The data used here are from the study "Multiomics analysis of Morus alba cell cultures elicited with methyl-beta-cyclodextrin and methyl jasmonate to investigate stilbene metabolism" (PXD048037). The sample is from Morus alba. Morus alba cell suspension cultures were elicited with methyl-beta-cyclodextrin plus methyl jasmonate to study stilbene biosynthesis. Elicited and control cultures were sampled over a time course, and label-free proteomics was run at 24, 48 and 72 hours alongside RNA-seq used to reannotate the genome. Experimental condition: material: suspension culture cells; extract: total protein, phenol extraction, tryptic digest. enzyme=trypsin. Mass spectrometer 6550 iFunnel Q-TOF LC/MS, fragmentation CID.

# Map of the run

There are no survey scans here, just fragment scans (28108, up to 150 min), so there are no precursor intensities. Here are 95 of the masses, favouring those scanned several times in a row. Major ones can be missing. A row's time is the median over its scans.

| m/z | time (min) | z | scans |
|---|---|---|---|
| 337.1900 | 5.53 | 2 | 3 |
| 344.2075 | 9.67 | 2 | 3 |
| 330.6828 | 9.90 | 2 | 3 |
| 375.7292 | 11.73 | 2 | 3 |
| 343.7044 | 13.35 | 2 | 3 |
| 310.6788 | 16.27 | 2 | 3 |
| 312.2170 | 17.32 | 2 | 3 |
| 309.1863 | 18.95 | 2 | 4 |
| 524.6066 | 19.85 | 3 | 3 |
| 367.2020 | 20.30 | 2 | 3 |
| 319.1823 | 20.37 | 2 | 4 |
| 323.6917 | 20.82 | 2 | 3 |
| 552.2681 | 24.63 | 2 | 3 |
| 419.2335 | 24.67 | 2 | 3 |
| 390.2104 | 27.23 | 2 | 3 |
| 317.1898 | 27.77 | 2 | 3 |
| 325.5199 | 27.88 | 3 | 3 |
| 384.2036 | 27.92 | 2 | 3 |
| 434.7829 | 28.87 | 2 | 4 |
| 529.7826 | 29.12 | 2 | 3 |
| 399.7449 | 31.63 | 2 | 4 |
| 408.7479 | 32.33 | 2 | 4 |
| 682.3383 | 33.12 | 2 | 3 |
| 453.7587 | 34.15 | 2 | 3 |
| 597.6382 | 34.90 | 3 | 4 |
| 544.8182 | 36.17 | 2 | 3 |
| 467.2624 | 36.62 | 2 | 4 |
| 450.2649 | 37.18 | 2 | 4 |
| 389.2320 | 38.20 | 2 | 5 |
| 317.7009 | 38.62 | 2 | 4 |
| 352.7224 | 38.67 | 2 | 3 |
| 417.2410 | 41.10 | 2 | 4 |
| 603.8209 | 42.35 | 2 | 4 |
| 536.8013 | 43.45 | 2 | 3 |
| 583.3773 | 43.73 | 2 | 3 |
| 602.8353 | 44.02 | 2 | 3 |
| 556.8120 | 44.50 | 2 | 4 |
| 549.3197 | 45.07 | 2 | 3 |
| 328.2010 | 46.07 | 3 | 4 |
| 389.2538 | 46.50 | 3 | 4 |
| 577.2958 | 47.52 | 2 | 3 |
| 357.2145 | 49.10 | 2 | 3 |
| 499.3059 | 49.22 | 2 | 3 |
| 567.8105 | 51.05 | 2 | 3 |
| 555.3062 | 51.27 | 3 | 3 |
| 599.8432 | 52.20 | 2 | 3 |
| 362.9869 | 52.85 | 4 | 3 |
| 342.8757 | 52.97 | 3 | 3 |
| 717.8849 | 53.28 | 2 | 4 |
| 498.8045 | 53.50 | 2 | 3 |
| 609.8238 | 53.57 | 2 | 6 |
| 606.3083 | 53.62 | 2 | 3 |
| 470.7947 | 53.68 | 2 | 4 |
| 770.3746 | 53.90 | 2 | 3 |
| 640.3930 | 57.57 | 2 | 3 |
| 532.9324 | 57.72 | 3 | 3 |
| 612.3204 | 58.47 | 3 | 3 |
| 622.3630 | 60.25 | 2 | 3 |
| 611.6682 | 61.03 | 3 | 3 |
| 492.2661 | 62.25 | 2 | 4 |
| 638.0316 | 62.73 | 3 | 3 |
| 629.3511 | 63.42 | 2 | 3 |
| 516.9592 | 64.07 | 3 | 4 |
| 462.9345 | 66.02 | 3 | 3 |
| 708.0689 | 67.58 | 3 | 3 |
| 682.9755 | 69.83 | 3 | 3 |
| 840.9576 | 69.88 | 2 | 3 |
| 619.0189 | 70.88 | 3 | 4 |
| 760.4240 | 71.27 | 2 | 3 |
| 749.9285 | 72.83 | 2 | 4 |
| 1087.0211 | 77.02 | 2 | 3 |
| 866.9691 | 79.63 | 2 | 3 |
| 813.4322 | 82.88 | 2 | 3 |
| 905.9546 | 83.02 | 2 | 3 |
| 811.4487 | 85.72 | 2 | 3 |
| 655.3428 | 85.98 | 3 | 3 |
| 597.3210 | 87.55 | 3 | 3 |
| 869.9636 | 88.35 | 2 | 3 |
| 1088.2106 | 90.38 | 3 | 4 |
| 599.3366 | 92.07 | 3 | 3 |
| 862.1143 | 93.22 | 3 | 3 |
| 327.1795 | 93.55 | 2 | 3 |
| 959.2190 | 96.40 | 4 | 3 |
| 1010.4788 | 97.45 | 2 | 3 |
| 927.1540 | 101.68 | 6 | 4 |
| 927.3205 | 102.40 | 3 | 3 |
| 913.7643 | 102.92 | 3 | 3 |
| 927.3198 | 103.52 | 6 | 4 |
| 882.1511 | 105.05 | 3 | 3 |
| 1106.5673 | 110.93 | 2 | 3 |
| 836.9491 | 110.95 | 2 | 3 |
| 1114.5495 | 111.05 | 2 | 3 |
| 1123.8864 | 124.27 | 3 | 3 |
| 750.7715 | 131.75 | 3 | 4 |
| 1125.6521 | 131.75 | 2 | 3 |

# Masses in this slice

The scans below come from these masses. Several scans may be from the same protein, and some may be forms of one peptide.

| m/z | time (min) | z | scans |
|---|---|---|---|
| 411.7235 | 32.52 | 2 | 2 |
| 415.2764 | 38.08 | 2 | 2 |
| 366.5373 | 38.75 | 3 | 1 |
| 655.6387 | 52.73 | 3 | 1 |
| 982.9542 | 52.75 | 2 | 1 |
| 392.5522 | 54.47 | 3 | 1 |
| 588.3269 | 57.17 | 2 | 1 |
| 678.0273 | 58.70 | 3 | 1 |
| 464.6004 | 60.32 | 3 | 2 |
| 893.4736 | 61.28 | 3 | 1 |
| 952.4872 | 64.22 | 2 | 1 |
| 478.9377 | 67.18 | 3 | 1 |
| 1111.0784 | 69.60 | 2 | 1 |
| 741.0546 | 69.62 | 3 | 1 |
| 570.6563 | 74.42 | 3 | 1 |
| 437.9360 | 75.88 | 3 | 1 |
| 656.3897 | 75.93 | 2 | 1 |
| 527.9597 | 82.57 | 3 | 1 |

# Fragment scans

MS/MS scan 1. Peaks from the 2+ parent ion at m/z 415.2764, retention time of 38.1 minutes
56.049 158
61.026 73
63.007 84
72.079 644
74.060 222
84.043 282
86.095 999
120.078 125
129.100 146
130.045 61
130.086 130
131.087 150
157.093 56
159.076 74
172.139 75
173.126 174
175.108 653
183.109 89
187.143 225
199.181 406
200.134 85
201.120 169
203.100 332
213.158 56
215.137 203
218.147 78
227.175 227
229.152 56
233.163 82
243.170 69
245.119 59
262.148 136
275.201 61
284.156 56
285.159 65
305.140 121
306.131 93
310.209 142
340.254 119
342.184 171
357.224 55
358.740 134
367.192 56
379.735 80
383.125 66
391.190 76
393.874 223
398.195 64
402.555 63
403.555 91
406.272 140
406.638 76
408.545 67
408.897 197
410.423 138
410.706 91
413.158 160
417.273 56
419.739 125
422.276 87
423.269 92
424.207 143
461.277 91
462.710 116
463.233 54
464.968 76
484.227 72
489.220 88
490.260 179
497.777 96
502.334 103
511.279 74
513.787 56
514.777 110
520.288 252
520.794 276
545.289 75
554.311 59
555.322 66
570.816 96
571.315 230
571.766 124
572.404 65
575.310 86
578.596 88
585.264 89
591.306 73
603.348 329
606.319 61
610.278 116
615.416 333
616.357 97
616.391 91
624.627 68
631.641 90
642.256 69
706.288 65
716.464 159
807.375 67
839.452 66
Ranking: {"LTLIK(+43.01)AK": "35%"}
Protein: Mitochondrial outer membrane protein porin 2 (L484_009397, W9RIY9, Morus notabilis), if the peptide is right
Annotation: 86.095 imm(L/I), 615.416 y5, 187.143 a2, 74.060 imm(T), 215.137 b2, 201.120 y2-NH3, 716.464 y6, 129.100 y1-H2O, 310.209 b3-H2O, 406.272 prec-H2O 2+, 358.740 y6 2+, 130.086 y1-NH3, 502.334 y4, 218.147 y2

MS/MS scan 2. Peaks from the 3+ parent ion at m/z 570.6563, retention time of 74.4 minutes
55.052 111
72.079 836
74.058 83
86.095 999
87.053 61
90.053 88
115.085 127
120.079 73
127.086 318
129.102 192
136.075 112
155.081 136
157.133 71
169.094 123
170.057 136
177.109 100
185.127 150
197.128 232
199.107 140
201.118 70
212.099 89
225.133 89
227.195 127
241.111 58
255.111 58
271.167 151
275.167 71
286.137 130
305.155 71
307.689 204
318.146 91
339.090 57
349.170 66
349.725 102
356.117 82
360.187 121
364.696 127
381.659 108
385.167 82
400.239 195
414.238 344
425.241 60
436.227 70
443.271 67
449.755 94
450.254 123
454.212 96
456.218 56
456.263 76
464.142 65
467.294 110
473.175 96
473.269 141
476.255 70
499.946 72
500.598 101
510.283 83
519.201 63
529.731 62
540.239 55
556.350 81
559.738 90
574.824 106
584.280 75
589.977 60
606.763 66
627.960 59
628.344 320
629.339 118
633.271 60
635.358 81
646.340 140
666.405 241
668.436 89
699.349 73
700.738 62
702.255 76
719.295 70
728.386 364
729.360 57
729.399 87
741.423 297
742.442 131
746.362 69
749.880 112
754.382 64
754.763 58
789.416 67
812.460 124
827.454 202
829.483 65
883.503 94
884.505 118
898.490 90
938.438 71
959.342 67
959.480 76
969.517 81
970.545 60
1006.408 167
Ranking: {"KGGLSIGDVAAIYK(+43.01)FK": "30%", "KGGLSIGDVAAIYKFK(+43.01)": "5%"}
Too few site-determining ions to place the modification firmly.
Protein: Mitochondrial outer membrane protein porin 2 (L484_009397, W9RIY9, Morus notabilis), if the peptide is right
Annotation for the leading candidate: 86.095 imm(L/I), 72.079 imm(V), 728.386 b8, 414.238 b9 2+, 628.344 y4, 741.423 y5, 827.454 b9, 129.102 y1-H2O, 286.137 int(IGD), 364.696 b8 2+, 812.460 y6, 169.094 b2-NH3, 136.075 imm(Y), 883.503 y7, 449.755 b10 2+, 898.490 b10, 225.133 b3-H2O, 74.058 y1 2+, 969.517 b11, 556.350 b6, 120.079 imm(F), 476.255 b11-H2O 2+, 425.241 b5-H2O

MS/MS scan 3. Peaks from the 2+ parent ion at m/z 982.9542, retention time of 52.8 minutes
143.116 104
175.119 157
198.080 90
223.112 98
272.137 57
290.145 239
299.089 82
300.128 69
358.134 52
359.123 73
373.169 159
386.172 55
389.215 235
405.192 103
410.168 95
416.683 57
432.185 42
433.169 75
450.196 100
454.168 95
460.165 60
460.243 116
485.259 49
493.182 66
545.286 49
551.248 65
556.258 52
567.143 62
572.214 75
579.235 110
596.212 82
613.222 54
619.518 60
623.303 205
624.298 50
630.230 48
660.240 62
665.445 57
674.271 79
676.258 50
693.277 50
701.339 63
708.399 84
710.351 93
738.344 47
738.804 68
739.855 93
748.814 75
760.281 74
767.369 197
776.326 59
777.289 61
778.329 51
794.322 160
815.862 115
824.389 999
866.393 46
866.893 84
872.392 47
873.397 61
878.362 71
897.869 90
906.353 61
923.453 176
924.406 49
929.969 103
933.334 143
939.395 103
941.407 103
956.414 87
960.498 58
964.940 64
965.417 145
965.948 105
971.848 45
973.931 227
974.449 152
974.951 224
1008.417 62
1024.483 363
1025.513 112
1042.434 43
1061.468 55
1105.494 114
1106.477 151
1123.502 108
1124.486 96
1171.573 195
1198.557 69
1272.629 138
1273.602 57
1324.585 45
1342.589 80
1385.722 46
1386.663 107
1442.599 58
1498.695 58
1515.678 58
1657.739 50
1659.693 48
Ranking: {"FSTNENTFTVGGSYAVDR": "99%"}
Protein: Mitochondrial outer membrane protein porin 2 (L484_009397, W9RIY9, Morus notabilis)
Annotation: 824.389 y8, 290.145 y2, 389.215 y3, 973.931 prec-H2O 2+, 974.951 prec-NH3 2+ iso1, 623.303 y5, 767.369 y7, 1171.573 y11, 923.453 y9, 794.322 b7, 175.119 y1, 974.449 prec-NH3 2+, 1272.629 y12, 460.243 y4, 579.235 b5, 1123.502 b10-H2O, 1386.663 y13, 941.407 b8, 450.196 b4, 1124.486 b10-NH3, 710.351 y6, 1342.589 b13, 433.169 b4-NH3, 1198.557 b11, 551.248 a5, 776.326 b7-H2O, 1515.678 y14, 1498.695 y14-NH3, 272.137 y2-H2O, 358.134 int(NEN), 693.277 b6, 676.258 b6-NH3, 1657.739 b16-H2O, 1324.585 b13-H2O, 1042.434 b9, 432.185 b4-H2O

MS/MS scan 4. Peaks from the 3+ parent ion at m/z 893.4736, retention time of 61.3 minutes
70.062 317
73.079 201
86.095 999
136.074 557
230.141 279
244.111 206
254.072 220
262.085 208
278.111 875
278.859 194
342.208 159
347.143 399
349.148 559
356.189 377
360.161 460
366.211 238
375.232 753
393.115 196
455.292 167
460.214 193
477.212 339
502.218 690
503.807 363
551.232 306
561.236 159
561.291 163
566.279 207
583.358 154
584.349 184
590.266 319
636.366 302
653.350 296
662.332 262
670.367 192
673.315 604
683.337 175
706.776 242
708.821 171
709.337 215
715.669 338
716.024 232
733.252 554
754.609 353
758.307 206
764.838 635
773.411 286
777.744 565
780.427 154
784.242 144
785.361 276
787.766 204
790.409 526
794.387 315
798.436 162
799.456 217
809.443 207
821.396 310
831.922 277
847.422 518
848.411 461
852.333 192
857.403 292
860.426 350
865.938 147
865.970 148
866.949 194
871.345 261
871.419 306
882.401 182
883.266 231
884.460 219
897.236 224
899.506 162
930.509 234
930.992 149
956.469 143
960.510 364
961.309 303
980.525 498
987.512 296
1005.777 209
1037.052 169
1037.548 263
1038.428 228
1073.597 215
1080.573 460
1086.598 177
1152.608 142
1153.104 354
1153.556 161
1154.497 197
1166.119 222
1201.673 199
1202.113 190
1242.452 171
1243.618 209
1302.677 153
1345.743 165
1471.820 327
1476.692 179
Ranking: {"YNAGISVTK(+14.02)PDSSASIILGDKGDSIR": "25%", "YNAGISVTKPD(+14.02)SSASIILGDKGDSIR": "10%"}
Too few site-determining ions to place the modification firmly.
Protein: Mitochondrial outer membrane protein porin 2 (L484_009397, W9RIY9, Morus notabilis), if the peptide is right
Annotation for the leading candidate: 86.095 imm(L/I), 278.111 b2, 375.232 y3, 502.218 b5-NH3, 349.148 b3, 136.074 imm(Y), 790.409 y7, 847.422 y8, 1080.573 y21 2+, 356.189 int(NAGI), 960.510 y9, 1153.104 b23 2+ iso1, 70.062 imm(P), 794.387 b16-H2O 2+, 987.512 y19 2+, 1037.548 y20 2+ iso1, 930.509 b9-H2O, 1073.597 y10, 1243.618 b25-H2O 2+, 1037.052 y20 2+, 865.938 y17 2+, 1152.608 b23 2+

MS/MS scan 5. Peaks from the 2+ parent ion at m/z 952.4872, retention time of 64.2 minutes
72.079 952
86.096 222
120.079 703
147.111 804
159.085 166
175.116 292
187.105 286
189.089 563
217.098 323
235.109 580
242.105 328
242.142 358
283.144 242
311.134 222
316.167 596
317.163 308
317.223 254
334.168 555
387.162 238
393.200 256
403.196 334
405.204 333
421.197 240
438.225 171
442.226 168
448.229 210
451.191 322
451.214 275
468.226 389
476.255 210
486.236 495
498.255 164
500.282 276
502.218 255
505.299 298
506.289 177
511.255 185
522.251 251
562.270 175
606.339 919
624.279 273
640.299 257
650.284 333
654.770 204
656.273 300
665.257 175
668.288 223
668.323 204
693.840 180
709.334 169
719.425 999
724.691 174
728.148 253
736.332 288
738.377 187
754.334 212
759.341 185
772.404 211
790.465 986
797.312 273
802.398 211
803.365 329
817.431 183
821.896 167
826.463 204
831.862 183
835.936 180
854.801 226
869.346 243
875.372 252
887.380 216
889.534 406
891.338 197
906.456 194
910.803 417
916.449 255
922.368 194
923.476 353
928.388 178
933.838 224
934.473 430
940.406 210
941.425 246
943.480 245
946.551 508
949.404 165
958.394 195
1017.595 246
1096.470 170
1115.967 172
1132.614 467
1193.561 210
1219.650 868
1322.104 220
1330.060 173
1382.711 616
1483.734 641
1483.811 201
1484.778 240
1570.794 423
Ranking: {"FSVSTYSDAGVALTSTAVK": "99%"}
Protein: Mitochondrial outer membrane protein porin 2 (L484_009397, W9RIY9, Morus notabilis)
Annotation: 719.425 y7, 790.465 y8, 72.079 imm(V), 606.339 y6, 1219.650 y13, 147.111 y1, 120.079 imm(F), 1382.711 y14, 316.167 b3-H2O, 235.109 b2, 946.551 y10, 1132.614 y12, 1570.794 y16, 889.534 y9, 403.196 b4-H2O, 217.098 b2-H2O, 505.299 y5, 451.214 int(VSTY), 317.223 y3, 522.251 b5, 1017.595 y11, 943.480 prec-H2O 2+, 86.096 imm(L/I), 887.380 b8, 754.334 b7-H2O, 940.406 b9-H2O

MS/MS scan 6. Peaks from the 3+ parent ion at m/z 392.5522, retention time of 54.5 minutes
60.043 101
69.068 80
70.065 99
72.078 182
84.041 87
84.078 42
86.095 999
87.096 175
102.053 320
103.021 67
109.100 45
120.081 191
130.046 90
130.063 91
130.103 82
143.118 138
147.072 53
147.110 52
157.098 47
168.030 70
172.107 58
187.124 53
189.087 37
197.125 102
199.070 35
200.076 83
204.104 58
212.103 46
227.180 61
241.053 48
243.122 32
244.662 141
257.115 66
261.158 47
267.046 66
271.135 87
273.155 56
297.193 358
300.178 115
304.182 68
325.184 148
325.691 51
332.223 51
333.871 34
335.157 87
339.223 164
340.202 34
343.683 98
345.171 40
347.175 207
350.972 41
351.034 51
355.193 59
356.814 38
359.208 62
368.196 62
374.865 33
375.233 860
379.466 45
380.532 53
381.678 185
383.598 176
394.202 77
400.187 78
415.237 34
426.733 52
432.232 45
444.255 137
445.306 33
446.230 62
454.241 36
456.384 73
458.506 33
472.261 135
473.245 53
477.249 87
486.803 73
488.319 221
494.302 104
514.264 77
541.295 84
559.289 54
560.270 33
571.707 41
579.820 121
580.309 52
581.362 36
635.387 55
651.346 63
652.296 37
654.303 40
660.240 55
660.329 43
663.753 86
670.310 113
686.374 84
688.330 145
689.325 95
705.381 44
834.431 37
Ranking: {"GPGLFSEIGKK(+43.01)": "50%", "GPGLFSEIGK(+43.01)K": "40%"}
Too few site-determining ions to place the modification firmly.
Protein: Mitochondrial outer membrane protein porin 2 (L484_009397, W9RIY9, Morus notabilis)
Annotation for the leading candidate: 86.095 imm(L/I), 375.233 y3, 297.193 a4, 488.319 y4, 120.081 imm(F), 325.184 b4, 688.330 b7, 244.662 y4 2+, 472.261 b5, 300.178 y5-H2O 2+, 670.310 b7-H2O, 60.043 imm(S), 70.065 imm(P), 686.374 y6-H2O, 172.107 y1-H2O, 559.289 b6, 212.103 b3, 834.431 y7-NH3, 454.241 b5-H2O, 415.237 int(PGLF)

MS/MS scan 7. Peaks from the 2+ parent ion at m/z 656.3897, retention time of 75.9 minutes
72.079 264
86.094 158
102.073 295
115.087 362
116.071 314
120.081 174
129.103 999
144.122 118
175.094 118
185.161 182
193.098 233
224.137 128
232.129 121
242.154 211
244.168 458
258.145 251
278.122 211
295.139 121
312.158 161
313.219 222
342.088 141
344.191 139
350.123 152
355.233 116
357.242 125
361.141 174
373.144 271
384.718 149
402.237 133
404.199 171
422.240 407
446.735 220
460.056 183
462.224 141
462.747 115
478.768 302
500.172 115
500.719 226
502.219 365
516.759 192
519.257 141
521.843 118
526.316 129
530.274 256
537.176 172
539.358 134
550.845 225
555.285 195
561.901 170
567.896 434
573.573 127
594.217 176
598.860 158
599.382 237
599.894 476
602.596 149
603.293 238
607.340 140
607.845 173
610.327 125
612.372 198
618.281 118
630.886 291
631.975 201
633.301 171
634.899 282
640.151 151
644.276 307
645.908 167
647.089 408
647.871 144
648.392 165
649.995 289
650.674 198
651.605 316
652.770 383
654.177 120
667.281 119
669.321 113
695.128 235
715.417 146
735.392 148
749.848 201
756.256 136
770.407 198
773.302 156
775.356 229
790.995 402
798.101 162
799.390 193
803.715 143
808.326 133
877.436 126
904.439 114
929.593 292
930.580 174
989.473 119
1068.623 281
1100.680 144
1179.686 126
Ranking: not identified

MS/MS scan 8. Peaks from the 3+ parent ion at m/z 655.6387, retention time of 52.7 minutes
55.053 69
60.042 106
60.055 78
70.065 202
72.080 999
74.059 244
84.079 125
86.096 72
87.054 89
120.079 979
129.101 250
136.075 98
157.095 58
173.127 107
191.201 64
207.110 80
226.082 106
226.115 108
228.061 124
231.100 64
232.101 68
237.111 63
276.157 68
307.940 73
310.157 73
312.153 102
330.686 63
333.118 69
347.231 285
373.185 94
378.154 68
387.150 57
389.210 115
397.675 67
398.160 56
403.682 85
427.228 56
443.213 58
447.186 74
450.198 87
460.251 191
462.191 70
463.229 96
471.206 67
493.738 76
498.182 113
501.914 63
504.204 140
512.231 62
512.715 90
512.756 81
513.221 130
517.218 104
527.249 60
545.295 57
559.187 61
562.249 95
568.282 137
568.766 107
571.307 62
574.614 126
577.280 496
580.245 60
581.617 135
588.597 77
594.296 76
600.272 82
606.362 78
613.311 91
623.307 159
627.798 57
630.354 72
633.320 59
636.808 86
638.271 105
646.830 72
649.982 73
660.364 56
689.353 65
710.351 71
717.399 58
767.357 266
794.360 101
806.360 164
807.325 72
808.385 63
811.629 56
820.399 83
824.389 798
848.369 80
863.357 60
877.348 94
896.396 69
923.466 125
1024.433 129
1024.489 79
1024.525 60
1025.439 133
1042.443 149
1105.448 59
Same neutral mass as scan 3, in a different charge state and at about the same time. Shared peaks include that scan's b9, y3, y4, y5, y6, y7, y8 and y9.
Ranking: {"FSTNENTFTVGGSYAVDR": "99%"}
Protein: Mitochondrial outer membrane protein porin 2 (L484_009397, W9RIY9, Morus notabilis)
Annotation: 72.080 imm(V), 120.079 imm(F), 824.389 y8, 577.280 y11-H2O 2+, 767.357 y7, 129.101 int(VG-CO), 74.059 imm(T), 460.251 y4, 806.360 y15-H2O 2+, 623.307 y5, 1042.443 b9, 1025.439 b9-NH3, 1024.433 b9-H2O, 923.466 y9, 389.210 y3, 136.075 imm(Y), 87.054 imm(N), 450.198 b4, 636.808 y12 2+, 512.756 y10 2+, 207.110 a2, 1024.489 y10, 710.351 y6, 157.095 int(VG), 627.798 y12-H2O 2+

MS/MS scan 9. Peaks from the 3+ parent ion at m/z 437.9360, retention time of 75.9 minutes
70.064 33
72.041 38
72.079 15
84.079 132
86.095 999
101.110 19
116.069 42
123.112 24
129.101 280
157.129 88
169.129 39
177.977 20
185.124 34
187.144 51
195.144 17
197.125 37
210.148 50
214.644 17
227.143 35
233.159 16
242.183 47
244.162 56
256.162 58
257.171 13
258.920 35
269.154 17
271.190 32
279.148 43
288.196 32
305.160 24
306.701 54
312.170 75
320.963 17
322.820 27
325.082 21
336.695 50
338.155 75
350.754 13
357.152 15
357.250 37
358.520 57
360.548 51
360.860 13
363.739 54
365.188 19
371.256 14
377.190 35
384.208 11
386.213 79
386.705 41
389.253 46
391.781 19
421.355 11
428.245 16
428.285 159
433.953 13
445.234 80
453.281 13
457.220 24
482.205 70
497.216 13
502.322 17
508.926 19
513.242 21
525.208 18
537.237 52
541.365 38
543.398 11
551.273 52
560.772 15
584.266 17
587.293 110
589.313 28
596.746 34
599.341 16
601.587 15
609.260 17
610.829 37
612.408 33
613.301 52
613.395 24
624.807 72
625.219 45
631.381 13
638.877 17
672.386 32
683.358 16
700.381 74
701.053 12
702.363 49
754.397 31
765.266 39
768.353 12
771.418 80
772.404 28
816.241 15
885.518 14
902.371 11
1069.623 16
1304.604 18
Ranking: {"(+43.01)-NPKFGLAIALKP": "50%", "NPK(+43.01)FGLAIALKP": "35%"}
Too few site-determining ions to place the modification firmly.
Protein: Mitochondrial outer membrane protein porin 2 (L484_009397, W9RIY9, Morus notabilis)
Annotation for the leading candidate: 86.095 imm(L/I), 428.285 y4, 587.293 b5, 771.418 b7, 386.213 b7 2+, 700.381 b6, 244.162 y2, 116.069 y1, 541.365 y5, 357.250 y3, 227.143 y2-NH3, 612.408 y6, 70.064 imm(P), 271.190 y5 2+, 672.386 a6, 754.397 b7-NH3, 513.242 b4-NH3, 365.188 b3-H2O, 214.644 y4 2+, 683.358 b6-NH3

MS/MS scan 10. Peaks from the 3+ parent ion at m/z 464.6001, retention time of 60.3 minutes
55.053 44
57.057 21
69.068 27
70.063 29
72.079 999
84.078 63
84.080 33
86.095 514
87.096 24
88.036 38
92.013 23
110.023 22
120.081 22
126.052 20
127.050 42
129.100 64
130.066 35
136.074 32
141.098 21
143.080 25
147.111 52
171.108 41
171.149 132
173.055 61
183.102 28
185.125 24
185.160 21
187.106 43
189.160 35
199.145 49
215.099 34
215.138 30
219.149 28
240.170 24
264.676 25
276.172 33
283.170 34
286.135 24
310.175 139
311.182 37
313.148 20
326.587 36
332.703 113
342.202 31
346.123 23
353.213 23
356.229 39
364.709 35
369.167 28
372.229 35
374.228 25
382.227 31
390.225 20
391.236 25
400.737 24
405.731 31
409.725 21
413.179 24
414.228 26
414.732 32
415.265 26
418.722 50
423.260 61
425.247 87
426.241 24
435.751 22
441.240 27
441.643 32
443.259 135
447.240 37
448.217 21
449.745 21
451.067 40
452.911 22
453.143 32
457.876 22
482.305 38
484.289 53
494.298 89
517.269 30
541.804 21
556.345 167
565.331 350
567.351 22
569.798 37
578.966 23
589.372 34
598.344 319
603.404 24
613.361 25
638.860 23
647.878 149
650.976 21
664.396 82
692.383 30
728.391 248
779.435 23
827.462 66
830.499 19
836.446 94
Ranking: {"KGGLSIGDVAAIYK": "99%"}
Protein: Mitochondrial outer membrane protein porin 2 (L484_009397, W9RIY9, Morus notabilis)
Annotation: 72.079 imm(V), 86.095 imm(L/I), 565.331 y5, 728.391 b8, 556.345 b6, 310.175 y2, 443.259 b5, 332.703 y6 2+, 836.446 y8, 494.298 y4, 425.247 b5-H2O, 664.396 y6, 827.462 b9, 173.055 int(GD), 423.260 y3, 147.111 y1, 418.722 y8 2+, 356.229 b4, 283.170 y5 2+, 84.080 imm(K-NH3), 136.074 imm(Y), 441.240 b10-NH3 2+, 414.228 b9 2+, 415.265 a5, 613.361 b7, 143.080 int(AA), 426.241 b5-NH3, 779.435 y7, 541.804 b12 2+, 409.725 y8-H2O 2+, 449.745 b10 2+, 390.225 y7 2+

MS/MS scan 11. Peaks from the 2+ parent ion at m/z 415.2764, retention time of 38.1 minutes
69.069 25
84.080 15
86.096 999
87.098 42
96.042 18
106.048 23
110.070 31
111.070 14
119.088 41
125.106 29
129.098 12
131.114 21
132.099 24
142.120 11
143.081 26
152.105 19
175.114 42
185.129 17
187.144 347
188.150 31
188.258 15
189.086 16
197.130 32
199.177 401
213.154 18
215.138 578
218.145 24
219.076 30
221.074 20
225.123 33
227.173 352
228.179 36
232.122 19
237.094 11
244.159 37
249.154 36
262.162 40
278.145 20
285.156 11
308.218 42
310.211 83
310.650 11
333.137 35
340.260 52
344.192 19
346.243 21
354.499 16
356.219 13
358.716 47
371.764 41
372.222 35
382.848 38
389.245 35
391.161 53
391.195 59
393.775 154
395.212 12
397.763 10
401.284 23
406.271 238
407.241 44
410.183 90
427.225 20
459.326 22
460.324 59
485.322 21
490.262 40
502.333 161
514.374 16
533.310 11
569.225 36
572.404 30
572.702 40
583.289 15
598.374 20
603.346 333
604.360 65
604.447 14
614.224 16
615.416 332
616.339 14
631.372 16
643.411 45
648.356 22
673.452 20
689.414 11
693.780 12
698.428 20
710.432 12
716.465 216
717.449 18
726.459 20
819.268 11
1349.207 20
Ranking: {"LTLIK(+43.01)AK": "55%", "LTLIKAK(+43.01)": "35%"}
Too few site-determining ions to place the modification firmly.
Protein: Mitochondrial outer membrane protein porin 2 (L484_009397, W9RIY9, Morus notabilis)
Annotation for the leading candidate: 86.096 imm(L/I), 215.138 b2, 227.173 int(LI), 187.144 a2, 615.416 y5, 406.271 prec-H2O 2+, 716.465 y6, 502.333 y4, 310.211 b3-H2O, 87.098 imm(L/I) iso1, 372.222 y3-NH3, 389.245 y3, 197.130 b2-H2O, 84.080 imm(K-NH3)

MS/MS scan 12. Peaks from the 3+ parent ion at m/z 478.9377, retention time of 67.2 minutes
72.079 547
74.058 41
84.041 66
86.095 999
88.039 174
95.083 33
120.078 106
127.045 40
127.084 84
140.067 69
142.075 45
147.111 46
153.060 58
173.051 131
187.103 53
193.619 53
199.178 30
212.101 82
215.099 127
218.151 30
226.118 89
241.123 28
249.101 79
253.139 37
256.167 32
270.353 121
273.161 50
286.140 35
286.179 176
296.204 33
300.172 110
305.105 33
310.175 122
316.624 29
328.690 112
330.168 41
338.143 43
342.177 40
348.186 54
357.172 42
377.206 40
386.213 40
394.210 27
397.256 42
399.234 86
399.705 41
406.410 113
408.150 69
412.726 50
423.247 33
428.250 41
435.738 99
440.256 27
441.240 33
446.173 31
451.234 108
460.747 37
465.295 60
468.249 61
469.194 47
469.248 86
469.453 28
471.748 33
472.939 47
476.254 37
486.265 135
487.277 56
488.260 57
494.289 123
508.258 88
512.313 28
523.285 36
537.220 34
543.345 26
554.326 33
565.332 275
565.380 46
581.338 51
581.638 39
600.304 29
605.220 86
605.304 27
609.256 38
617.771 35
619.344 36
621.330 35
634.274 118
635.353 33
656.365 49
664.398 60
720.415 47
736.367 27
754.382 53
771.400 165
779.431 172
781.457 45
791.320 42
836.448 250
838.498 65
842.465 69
Against scan 10, the neutral mass is about 43.01 Da heavier. Shared peaks include scan 10's y1, y2, y4, y5, y6, y7 and y8. Moved by the same mass, divided by the ion's charge: scan 10's b4 to 399.234, b5 to 486.265, b7 to 656.365, b8 to 771.400, b9 2+ to 435.738.
Ranking: {"(+43.01)-KGGLSIGDVAAIYK": "70%", "K(+43.01)GGLSIGDVAAIYK": "10%"}
Too few site-determining ions to place the modification firmly.
Protein: Mitochondrial outer membrane protein porin 2 (L484_009397, W9RIY9, Morus notabilis)
Annotation for the leading candidate: 86.095 imm(L/I), 72.079 imm(V), 565.332 y5, 836.448 y8, 88.039 imm(D), 779.431 y7, 771.400 b8, 486.265 b5, 494.289 y4, 310.175 y2, 328.690 b7 2+, 435.738 b9 2+, 399.234 b4, 469.248 b5-NH3, 212.101 b2-NH3, 468.249 b5-H2O, 664.398 y6, 754.382 b8-NH3, 581.338 b6-H2O, 656.365 b7, 472.939 prec-H2O 3+, 147.111 y1, 357.172 int(DVAA), 286.140 int(IGD), 256.167 int(AAI)

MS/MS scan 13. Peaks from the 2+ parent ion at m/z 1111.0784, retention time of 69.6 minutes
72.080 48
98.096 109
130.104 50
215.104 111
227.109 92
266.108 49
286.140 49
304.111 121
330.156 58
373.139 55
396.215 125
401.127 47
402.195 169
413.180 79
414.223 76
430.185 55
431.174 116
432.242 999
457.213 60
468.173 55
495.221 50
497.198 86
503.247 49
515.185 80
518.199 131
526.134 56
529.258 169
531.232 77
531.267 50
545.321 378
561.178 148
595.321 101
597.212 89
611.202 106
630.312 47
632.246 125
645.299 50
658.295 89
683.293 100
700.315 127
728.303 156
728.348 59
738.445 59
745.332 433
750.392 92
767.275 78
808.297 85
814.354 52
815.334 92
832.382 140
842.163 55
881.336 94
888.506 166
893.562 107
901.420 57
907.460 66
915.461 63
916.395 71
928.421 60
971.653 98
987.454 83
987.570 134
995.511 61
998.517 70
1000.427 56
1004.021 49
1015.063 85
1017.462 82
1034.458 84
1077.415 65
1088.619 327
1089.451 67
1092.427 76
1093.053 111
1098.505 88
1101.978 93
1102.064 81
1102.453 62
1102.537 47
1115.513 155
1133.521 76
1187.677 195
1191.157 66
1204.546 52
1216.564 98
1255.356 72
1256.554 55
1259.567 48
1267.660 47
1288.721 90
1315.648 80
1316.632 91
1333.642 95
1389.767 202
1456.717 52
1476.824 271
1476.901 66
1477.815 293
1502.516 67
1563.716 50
Ranking: {"VDTDSNISTTVTVTEILPSTK": "99%"}
Protein: Mitochondrial outer membrane protein porin 2 (L484_009397, W9RIY9, Morus notabilis)
Annotation: 432.242 y4, 745.332 b7, 545.321 y5, 1088.619 y10, 1477.815 y14 iso1, 1476.824 y14, 1389.767 y13, 1187.677 y11, 402.195 int(SNIS), 888.506 y8, 728.303 b7-NH3, 1115.513 b11-H2O, 987.570 y9, 518.199 b5, 632.246 b6, 304.111 int(TDS), 431.174 b4, 215.104 b2, 1216.564 b12-H2O, 1333.642 b13, 815.334 b8-NH3, 1316.632 b13-NH3, 1288.721 y12, 1034.458 b10, 1102.064 prec-H2O 2+, 1315.648 b13-H2O, 414.223 y4-H2O, 1133.521 b11, 916.395 b9-NH3, 995.511 y19-NH3 2+, 814.354 b8-H2O, 1563.716 b15, 1004.021 y19 2+, 286.140 int(PST), 72.080 imm(V), 1102.537 prec-NH3 2+

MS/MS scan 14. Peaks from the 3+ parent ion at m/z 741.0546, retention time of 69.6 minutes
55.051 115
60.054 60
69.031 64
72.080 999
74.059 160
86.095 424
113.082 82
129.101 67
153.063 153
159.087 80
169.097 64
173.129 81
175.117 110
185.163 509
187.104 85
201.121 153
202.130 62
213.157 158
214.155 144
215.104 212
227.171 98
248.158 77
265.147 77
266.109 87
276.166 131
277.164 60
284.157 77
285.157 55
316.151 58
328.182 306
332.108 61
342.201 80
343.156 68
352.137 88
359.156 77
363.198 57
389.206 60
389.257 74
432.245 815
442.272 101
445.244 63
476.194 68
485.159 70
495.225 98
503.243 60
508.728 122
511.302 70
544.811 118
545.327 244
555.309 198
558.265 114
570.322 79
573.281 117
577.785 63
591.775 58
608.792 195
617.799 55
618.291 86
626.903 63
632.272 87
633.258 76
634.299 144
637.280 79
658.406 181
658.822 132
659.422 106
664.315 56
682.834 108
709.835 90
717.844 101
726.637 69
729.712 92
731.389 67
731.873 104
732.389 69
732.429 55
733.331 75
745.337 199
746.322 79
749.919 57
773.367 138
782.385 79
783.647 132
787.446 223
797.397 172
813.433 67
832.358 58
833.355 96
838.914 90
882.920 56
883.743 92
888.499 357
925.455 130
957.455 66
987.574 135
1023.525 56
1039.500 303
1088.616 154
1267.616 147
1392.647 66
Same neutral mass as scan 13, in a different charge state and at about the same time. Shared peaks include scan 13's b2, b7, y4, y5, y8, y9 and y10.
Ranking: {"VDTDSNISTTVTVTEILPSTK": "99%"}
Protein: Mitochondrial outer membrane protein porin 2 (L484_009397, W9RIY9, Morus notabilis)
Annotation: 72.080 imm(V), 432.245 y4, 86.095 imm(L/I), 888.499 y8, 545.327 y5, 787.446 y7, 215.104 b2, 745.337 b7, 658.406 y6, 74.059 y1 2+, 1088.616 y10, 987.574 y9, 544.811 y10 2+, 187.104 a2, 248.158 y2, 129.101 y1-H2O, 332.108 int(DTD), 316.151 b3, 832.358 b8

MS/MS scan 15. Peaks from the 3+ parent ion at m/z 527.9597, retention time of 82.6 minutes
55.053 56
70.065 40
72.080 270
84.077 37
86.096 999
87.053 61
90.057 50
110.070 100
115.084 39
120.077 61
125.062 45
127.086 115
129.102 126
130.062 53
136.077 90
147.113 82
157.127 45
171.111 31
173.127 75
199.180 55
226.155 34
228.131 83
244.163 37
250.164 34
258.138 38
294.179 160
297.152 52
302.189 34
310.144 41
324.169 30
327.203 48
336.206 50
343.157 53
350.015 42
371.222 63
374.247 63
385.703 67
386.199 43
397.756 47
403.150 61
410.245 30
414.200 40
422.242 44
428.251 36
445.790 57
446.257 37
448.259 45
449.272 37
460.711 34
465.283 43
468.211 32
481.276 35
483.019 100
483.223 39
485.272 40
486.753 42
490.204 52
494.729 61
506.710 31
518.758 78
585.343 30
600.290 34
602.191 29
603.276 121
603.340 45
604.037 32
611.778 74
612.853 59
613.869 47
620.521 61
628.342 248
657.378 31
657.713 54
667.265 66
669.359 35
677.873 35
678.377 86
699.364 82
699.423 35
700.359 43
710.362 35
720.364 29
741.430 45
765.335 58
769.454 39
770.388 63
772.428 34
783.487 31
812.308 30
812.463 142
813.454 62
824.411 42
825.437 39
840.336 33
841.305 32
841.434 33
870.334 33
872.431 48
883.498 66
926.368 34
Ranking: {"GGLSIGDVAAIYK(+43.01)FK": "90%"}
Protein: Mitochondrial outer membrane protein porin 2 (L484_009397, W9RIY9, Morus notabilis)
Annotation: 86.096 imm(L/I), 72.080 imm(V), 628.342 y4, 294.179 y2, 812.463 y6, 129.102 y1-H2O, 136.077 imm(Y), 228.131 b3, 147.113 y1, 699.364 b8, 883.498 y7, 371.222 y5 2+, 297.152 b4-H2O, 741.430 y5, 448.259 y3-NH3, 465.283 y3, 485.272 b6, 428.251 b5, 677.873 y12 2+, 669.359 y12-NH3 2+, 600.290 b7, 841.434 b10, 171.111 int(GL), 410.245 b5-H2O

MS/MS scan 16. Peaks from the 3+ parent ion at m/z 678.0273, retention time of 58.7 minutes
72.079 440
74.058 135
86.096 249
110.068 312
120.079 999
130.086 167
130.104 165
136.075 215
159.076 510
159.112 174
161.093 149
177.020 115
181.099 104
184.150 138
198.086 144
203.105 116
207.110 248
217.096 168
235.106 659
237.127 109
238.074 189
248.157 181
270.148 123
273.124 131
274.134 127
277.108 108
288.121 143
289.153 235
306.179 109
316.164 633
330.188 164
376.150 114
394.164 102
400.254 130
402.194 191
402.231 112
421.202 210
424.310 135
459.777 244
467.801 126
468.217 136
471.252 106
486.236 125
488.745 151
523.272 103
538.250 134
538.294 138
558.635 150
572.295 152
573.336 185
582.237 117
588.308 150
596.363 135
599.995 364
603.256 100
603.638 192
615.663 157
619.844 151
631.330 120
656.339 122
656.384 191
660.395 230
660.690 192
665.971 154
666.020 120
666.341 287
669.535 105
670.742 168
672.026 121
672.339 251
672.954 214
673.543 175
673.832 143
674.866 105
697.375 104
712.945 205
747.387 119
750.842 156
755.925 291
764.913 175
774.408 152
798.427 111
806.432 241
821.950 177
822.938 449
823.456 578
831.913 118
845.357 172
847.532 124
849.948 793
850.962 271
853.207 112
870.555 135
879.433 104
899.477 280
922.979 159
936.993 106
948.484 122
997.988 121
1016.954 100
Ranking: {"FSVSTYSDAGVALTSTAVKK": "90%"}
Protein: Mitochondrial outer membrane protein porin 2 (L484_009397, W9RIY9, Morus notabilis)
Annotation: 120.079 imm(F), 849.948 y17 2+, 235.106 b2, 316.164 b3-H2O, 72.079 imm(V), 899.477 y18 2+, 672.339 prec-NH3 3+, 86.096 imm(L/I), 207.110 a2, 459.777 y9 2+, 806.432 y16 2+, 136.075 imm(Y), 421.202 b4, 573.336 y12 2+, 217.096 b2-H2O, 130.086 y1-NH3, 400.254 int(TAVK), 847.532 y8, 672.026 prec-H2O 3+, 747.387 y15-NH3 2+, 306.179 a3

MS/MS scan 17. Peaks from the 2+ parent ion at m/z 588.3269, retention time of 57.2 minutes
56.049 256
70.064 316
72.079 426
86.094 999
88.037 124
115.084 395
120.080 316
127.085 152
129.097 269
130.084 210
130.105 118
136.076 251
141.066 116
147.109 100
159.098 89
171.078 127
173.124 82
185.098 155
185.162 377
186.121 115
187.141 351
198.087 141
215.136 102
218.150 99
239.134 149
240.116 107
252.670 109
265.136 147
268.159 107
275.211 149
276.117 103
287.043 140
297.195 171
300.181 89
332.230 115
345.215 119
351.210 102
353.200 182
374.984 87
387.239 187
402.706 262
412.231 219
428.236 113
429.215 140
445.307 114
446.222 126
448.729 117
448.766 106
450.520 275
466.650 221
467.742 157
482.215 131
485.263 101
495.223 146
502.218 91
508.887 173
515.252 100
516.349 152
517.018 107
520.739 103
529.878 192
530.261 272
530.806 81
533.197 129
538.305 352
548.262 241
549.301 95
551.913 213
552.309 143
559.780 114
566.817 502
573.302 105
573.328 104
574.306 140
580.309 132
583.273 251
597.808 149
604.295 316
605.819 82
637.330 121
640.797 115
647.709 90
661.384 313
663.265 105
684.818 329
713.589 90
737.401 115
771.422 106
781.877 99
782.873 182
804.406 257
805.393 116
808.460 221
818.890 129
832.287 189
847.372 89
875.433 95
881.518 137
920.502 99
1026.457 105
Ranking: {"(+43.01)-GPGLFSEIGKK": "60%"}
Protein: Mitochondrial outer membrane protein porin 2 (L484_009397, W9RIY9, Morus notabilis), if the peptide is right
Annotation: 86.094 imm(L/I), 538.305 y10 2+, 120.080 imm(F), 70.064 imm(P), 661.384 y6, 808.460 y7, 130.084 y1-NH3, 275.211 y2, 198.087 b2, 332.230 y3, 445.307 y4, 515.252 b5

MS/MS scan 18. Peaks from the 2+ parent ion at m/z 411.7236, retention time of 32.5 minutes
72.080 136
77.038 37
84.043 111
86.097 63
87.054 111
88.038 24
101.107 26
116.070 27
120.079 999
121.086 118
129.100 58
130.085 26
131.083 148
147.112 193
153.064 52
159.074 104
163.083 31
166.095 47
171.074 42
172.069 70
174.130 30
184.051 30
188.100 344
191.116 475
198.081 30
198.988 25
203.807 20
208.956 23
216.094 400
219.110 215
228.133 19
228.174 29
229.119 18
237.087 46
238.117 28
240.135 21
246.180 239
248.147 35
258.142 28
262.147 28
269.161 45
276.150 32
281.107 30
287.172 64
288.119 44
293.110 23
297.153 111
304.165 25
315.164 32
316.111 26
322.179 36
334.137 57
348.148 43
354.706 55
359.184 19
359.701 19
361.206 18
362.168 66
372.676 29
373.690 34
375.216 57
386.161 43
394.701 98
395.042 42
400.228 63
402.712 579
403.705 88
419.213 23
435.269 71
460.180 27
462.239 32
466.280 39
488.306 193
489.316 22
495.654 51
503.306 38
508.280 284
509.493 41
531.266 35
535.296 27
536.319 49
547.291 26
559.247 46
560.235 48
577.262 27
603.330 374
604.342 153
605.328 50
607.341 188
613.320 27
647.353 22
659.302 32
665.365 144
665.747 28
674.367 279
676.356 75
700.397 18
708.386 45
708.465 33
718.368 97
Ranking: {"NTVFDVK": "99%"}
Protein: Mitochondrial outer membrane protein porin 2 (L484_009397, W9RIY9, Morus notabilis)
Annotation: 120.079 imm(F), 402.712 prec-H2O 2+, 216.094 b2, 188.100 a2, 508.280 y4, 246.180 y2, 147.112 y1, 607.341 y5, 72.080 imm(V), 87.054 a1, 297.153 b3-H2O, 362.168 int(VFD), 287.172 a3, 129.100 y1-H2O, 354.706 y6 2+, 560.235 b5-NH3, 559.247 b5-H2O, 708.386 y6, 659.302 b6-NH3, 462.239 b4, 315.164 b3, 577.262 b5, 130.085 y1-NH3, 101.107 imm(K), 88.038 imm(D), 361.206 y3

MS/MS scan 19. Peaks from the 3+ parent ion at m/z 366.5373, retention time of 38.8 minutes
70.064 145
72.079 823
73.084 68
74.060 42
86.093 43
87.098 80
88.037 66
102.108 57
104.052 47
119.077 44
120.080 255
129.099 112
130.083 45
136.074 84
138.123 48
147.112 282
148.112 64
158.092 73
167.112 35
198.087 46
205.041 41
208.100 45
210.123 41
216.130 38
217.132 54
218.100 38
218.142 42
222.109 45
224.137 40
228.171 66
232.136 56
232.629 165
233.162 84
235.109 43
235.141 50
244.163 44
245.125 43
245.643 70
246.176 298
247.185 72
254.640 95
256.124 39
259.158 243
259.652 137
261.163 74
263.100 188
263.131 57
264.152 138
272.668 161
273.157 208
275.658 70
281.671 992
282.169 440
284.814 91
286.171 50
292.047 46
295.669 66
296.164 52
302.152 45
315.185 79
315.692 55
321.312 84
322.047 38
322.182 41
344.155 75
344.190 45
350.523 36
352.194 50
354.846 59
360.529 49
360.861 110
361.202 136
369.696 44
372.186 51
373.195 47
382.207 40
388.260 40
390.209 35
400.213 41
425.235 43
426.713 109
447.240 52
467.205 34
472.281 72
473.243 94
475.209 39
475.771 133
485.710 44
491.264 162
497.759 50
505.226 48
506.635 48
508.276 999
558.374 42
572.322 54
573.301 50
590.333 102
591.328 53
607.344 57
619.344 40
Compared with scan 18, this peptide measures about 275.16 Da heavier. Recurring here: scan 18's y1, y3, y4 and y5. Shifted by that mass: that scan's b2 to 491.264 (b4 here), b3 to 590.333 (b5 here).
Ranking: {"FKNTVFDVK": "99%"}
Protein: Mitochondrial outer membrane protein porin 2 (L484_009397, W9RIY9, Morus notabilis)
Annotation: 508.276 y4, 72.079 imm(V), 147.112 y1, 120.080 imm(F), 491.264 b4, 361.202 y3, 475.771 y8 2+, 360.861 prec-NH3 3+, 426.713 b7 2+, 590.333 b5, 254.640 y4 2+, 473.243 b4-H2O, 73.084 imm(V) iso1, 228.171 y2-H2O, 295.669 b5 2+, 607.344 y5, 572.322 b5-H2O, 573.301 b5-NH3, 360.529 prec-H2O 3+, 344.190 int(KNT), 74.060 y1 2+, 390.209 b3

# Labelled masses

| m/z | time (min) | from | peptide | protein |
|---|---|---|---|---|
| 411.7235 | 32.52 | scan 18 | NTVFDVK | Mitochondrial outer membrane protein porin 2 (W9RIY9) |
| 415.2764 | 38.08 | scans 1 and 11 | LTLIK(+43.01)AK (site uncertain) | Mitochondrial outer membrane protein porin 2 (W9RIY9) |
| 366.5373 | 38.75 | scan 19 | FKNTVFDVK | Mitochondrial outer membrane protein porin 2 (W9RIY9) |
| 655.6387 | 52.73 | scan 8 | FSTNENTFTVGGSYAVDR | Mitochondrial outer membrane protein porin 2 (W9RIY9) |
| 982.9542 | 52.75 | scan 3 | FSTNENTFTVGGSYAVDR | Mitochondrial outer membrane protein porin 2 (W9RIY9) |
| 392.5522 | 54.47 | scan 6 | GPGLFSEIGKK(+43.01) (site uncertain) | Mitochondrial outer membrane protein porin 2 (W9RIY9) |
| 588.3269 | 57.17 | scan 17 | (+43.01)-GPGLFSEIGKK (uncertain) | Mitochondrial outer membrane protein porin 2 (W9RIY9), if the peptide is right |
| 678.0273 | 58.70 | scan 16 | FSVSTYSDAGVALTSTAVKK | Mitochondrial outer membrane protein porin 2 (W9RIY9) |
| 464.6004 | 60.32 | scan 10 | KGGLSIGDVAAIYK | Mitochondrial outer membrane protein porin 2 (W9RIY9) |
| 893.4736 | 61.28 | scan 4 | YNAGISVTK(+14.02)PDSSASIILGDKGDSIR (only a guess) | Mitochondrial outer membrane protein porin 2 (W9RIY9), if the peptide is right |
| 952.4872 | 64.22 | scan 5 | FSVSTYSDAGVALTSTAVK | Mitochondrial outer membrane protein porin 2 (W9RIY9) |
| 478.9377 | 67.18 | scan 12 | (+43.01)-KGGLSIGDVAAIYK (site uncertain) | Mitochondrial outer membrane protein porin 2 (W9RIY9) |
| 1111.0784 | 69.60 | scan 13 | VDTDSNISTTVTVTEILPSTK | Mitochondrial outer membrane protein porin 2 (W9RIY9) |
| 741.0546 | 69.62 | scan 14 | VDTDSNISTTVTVTEILPSTK | Mitochondrial outer membrane protein porin 2 (W9RIY9) |
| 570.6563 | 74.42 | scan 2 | KGGLSIGDVAAIYK(+43.01)FK (only a guess) | Mitochondrial outer membrane protein porin 2 (W9RIY9), if the peptide is right |
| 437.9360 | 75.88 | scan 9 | (+43.01)-NPKFGLAIALKP (site uncertain) | Mitochondrial outer membrane protein porin 2 (W9RIY9) |
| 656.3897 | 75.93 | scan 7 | no label | - |
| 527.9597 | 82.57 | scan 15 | GGLSIGDVAAIYK(+43.01)FK | Mitochondrial outer membrane protein porin 2 (W9RIY9) |

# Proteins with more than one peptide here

- Scans 3, 5, 6, 8, 9, 10, 11, 12, 13, 14, 15, 16, 18 and 19: 11 peptides of Mitochondrial outer membrane protein porin 2 (L484_009397, W9RIY9, Morus notabilis). These scans cover residues 4-14, 29-91, 206-230 and 265-276 of its 276 residues. Scans 1, 2, 4 and 17 may belong here too.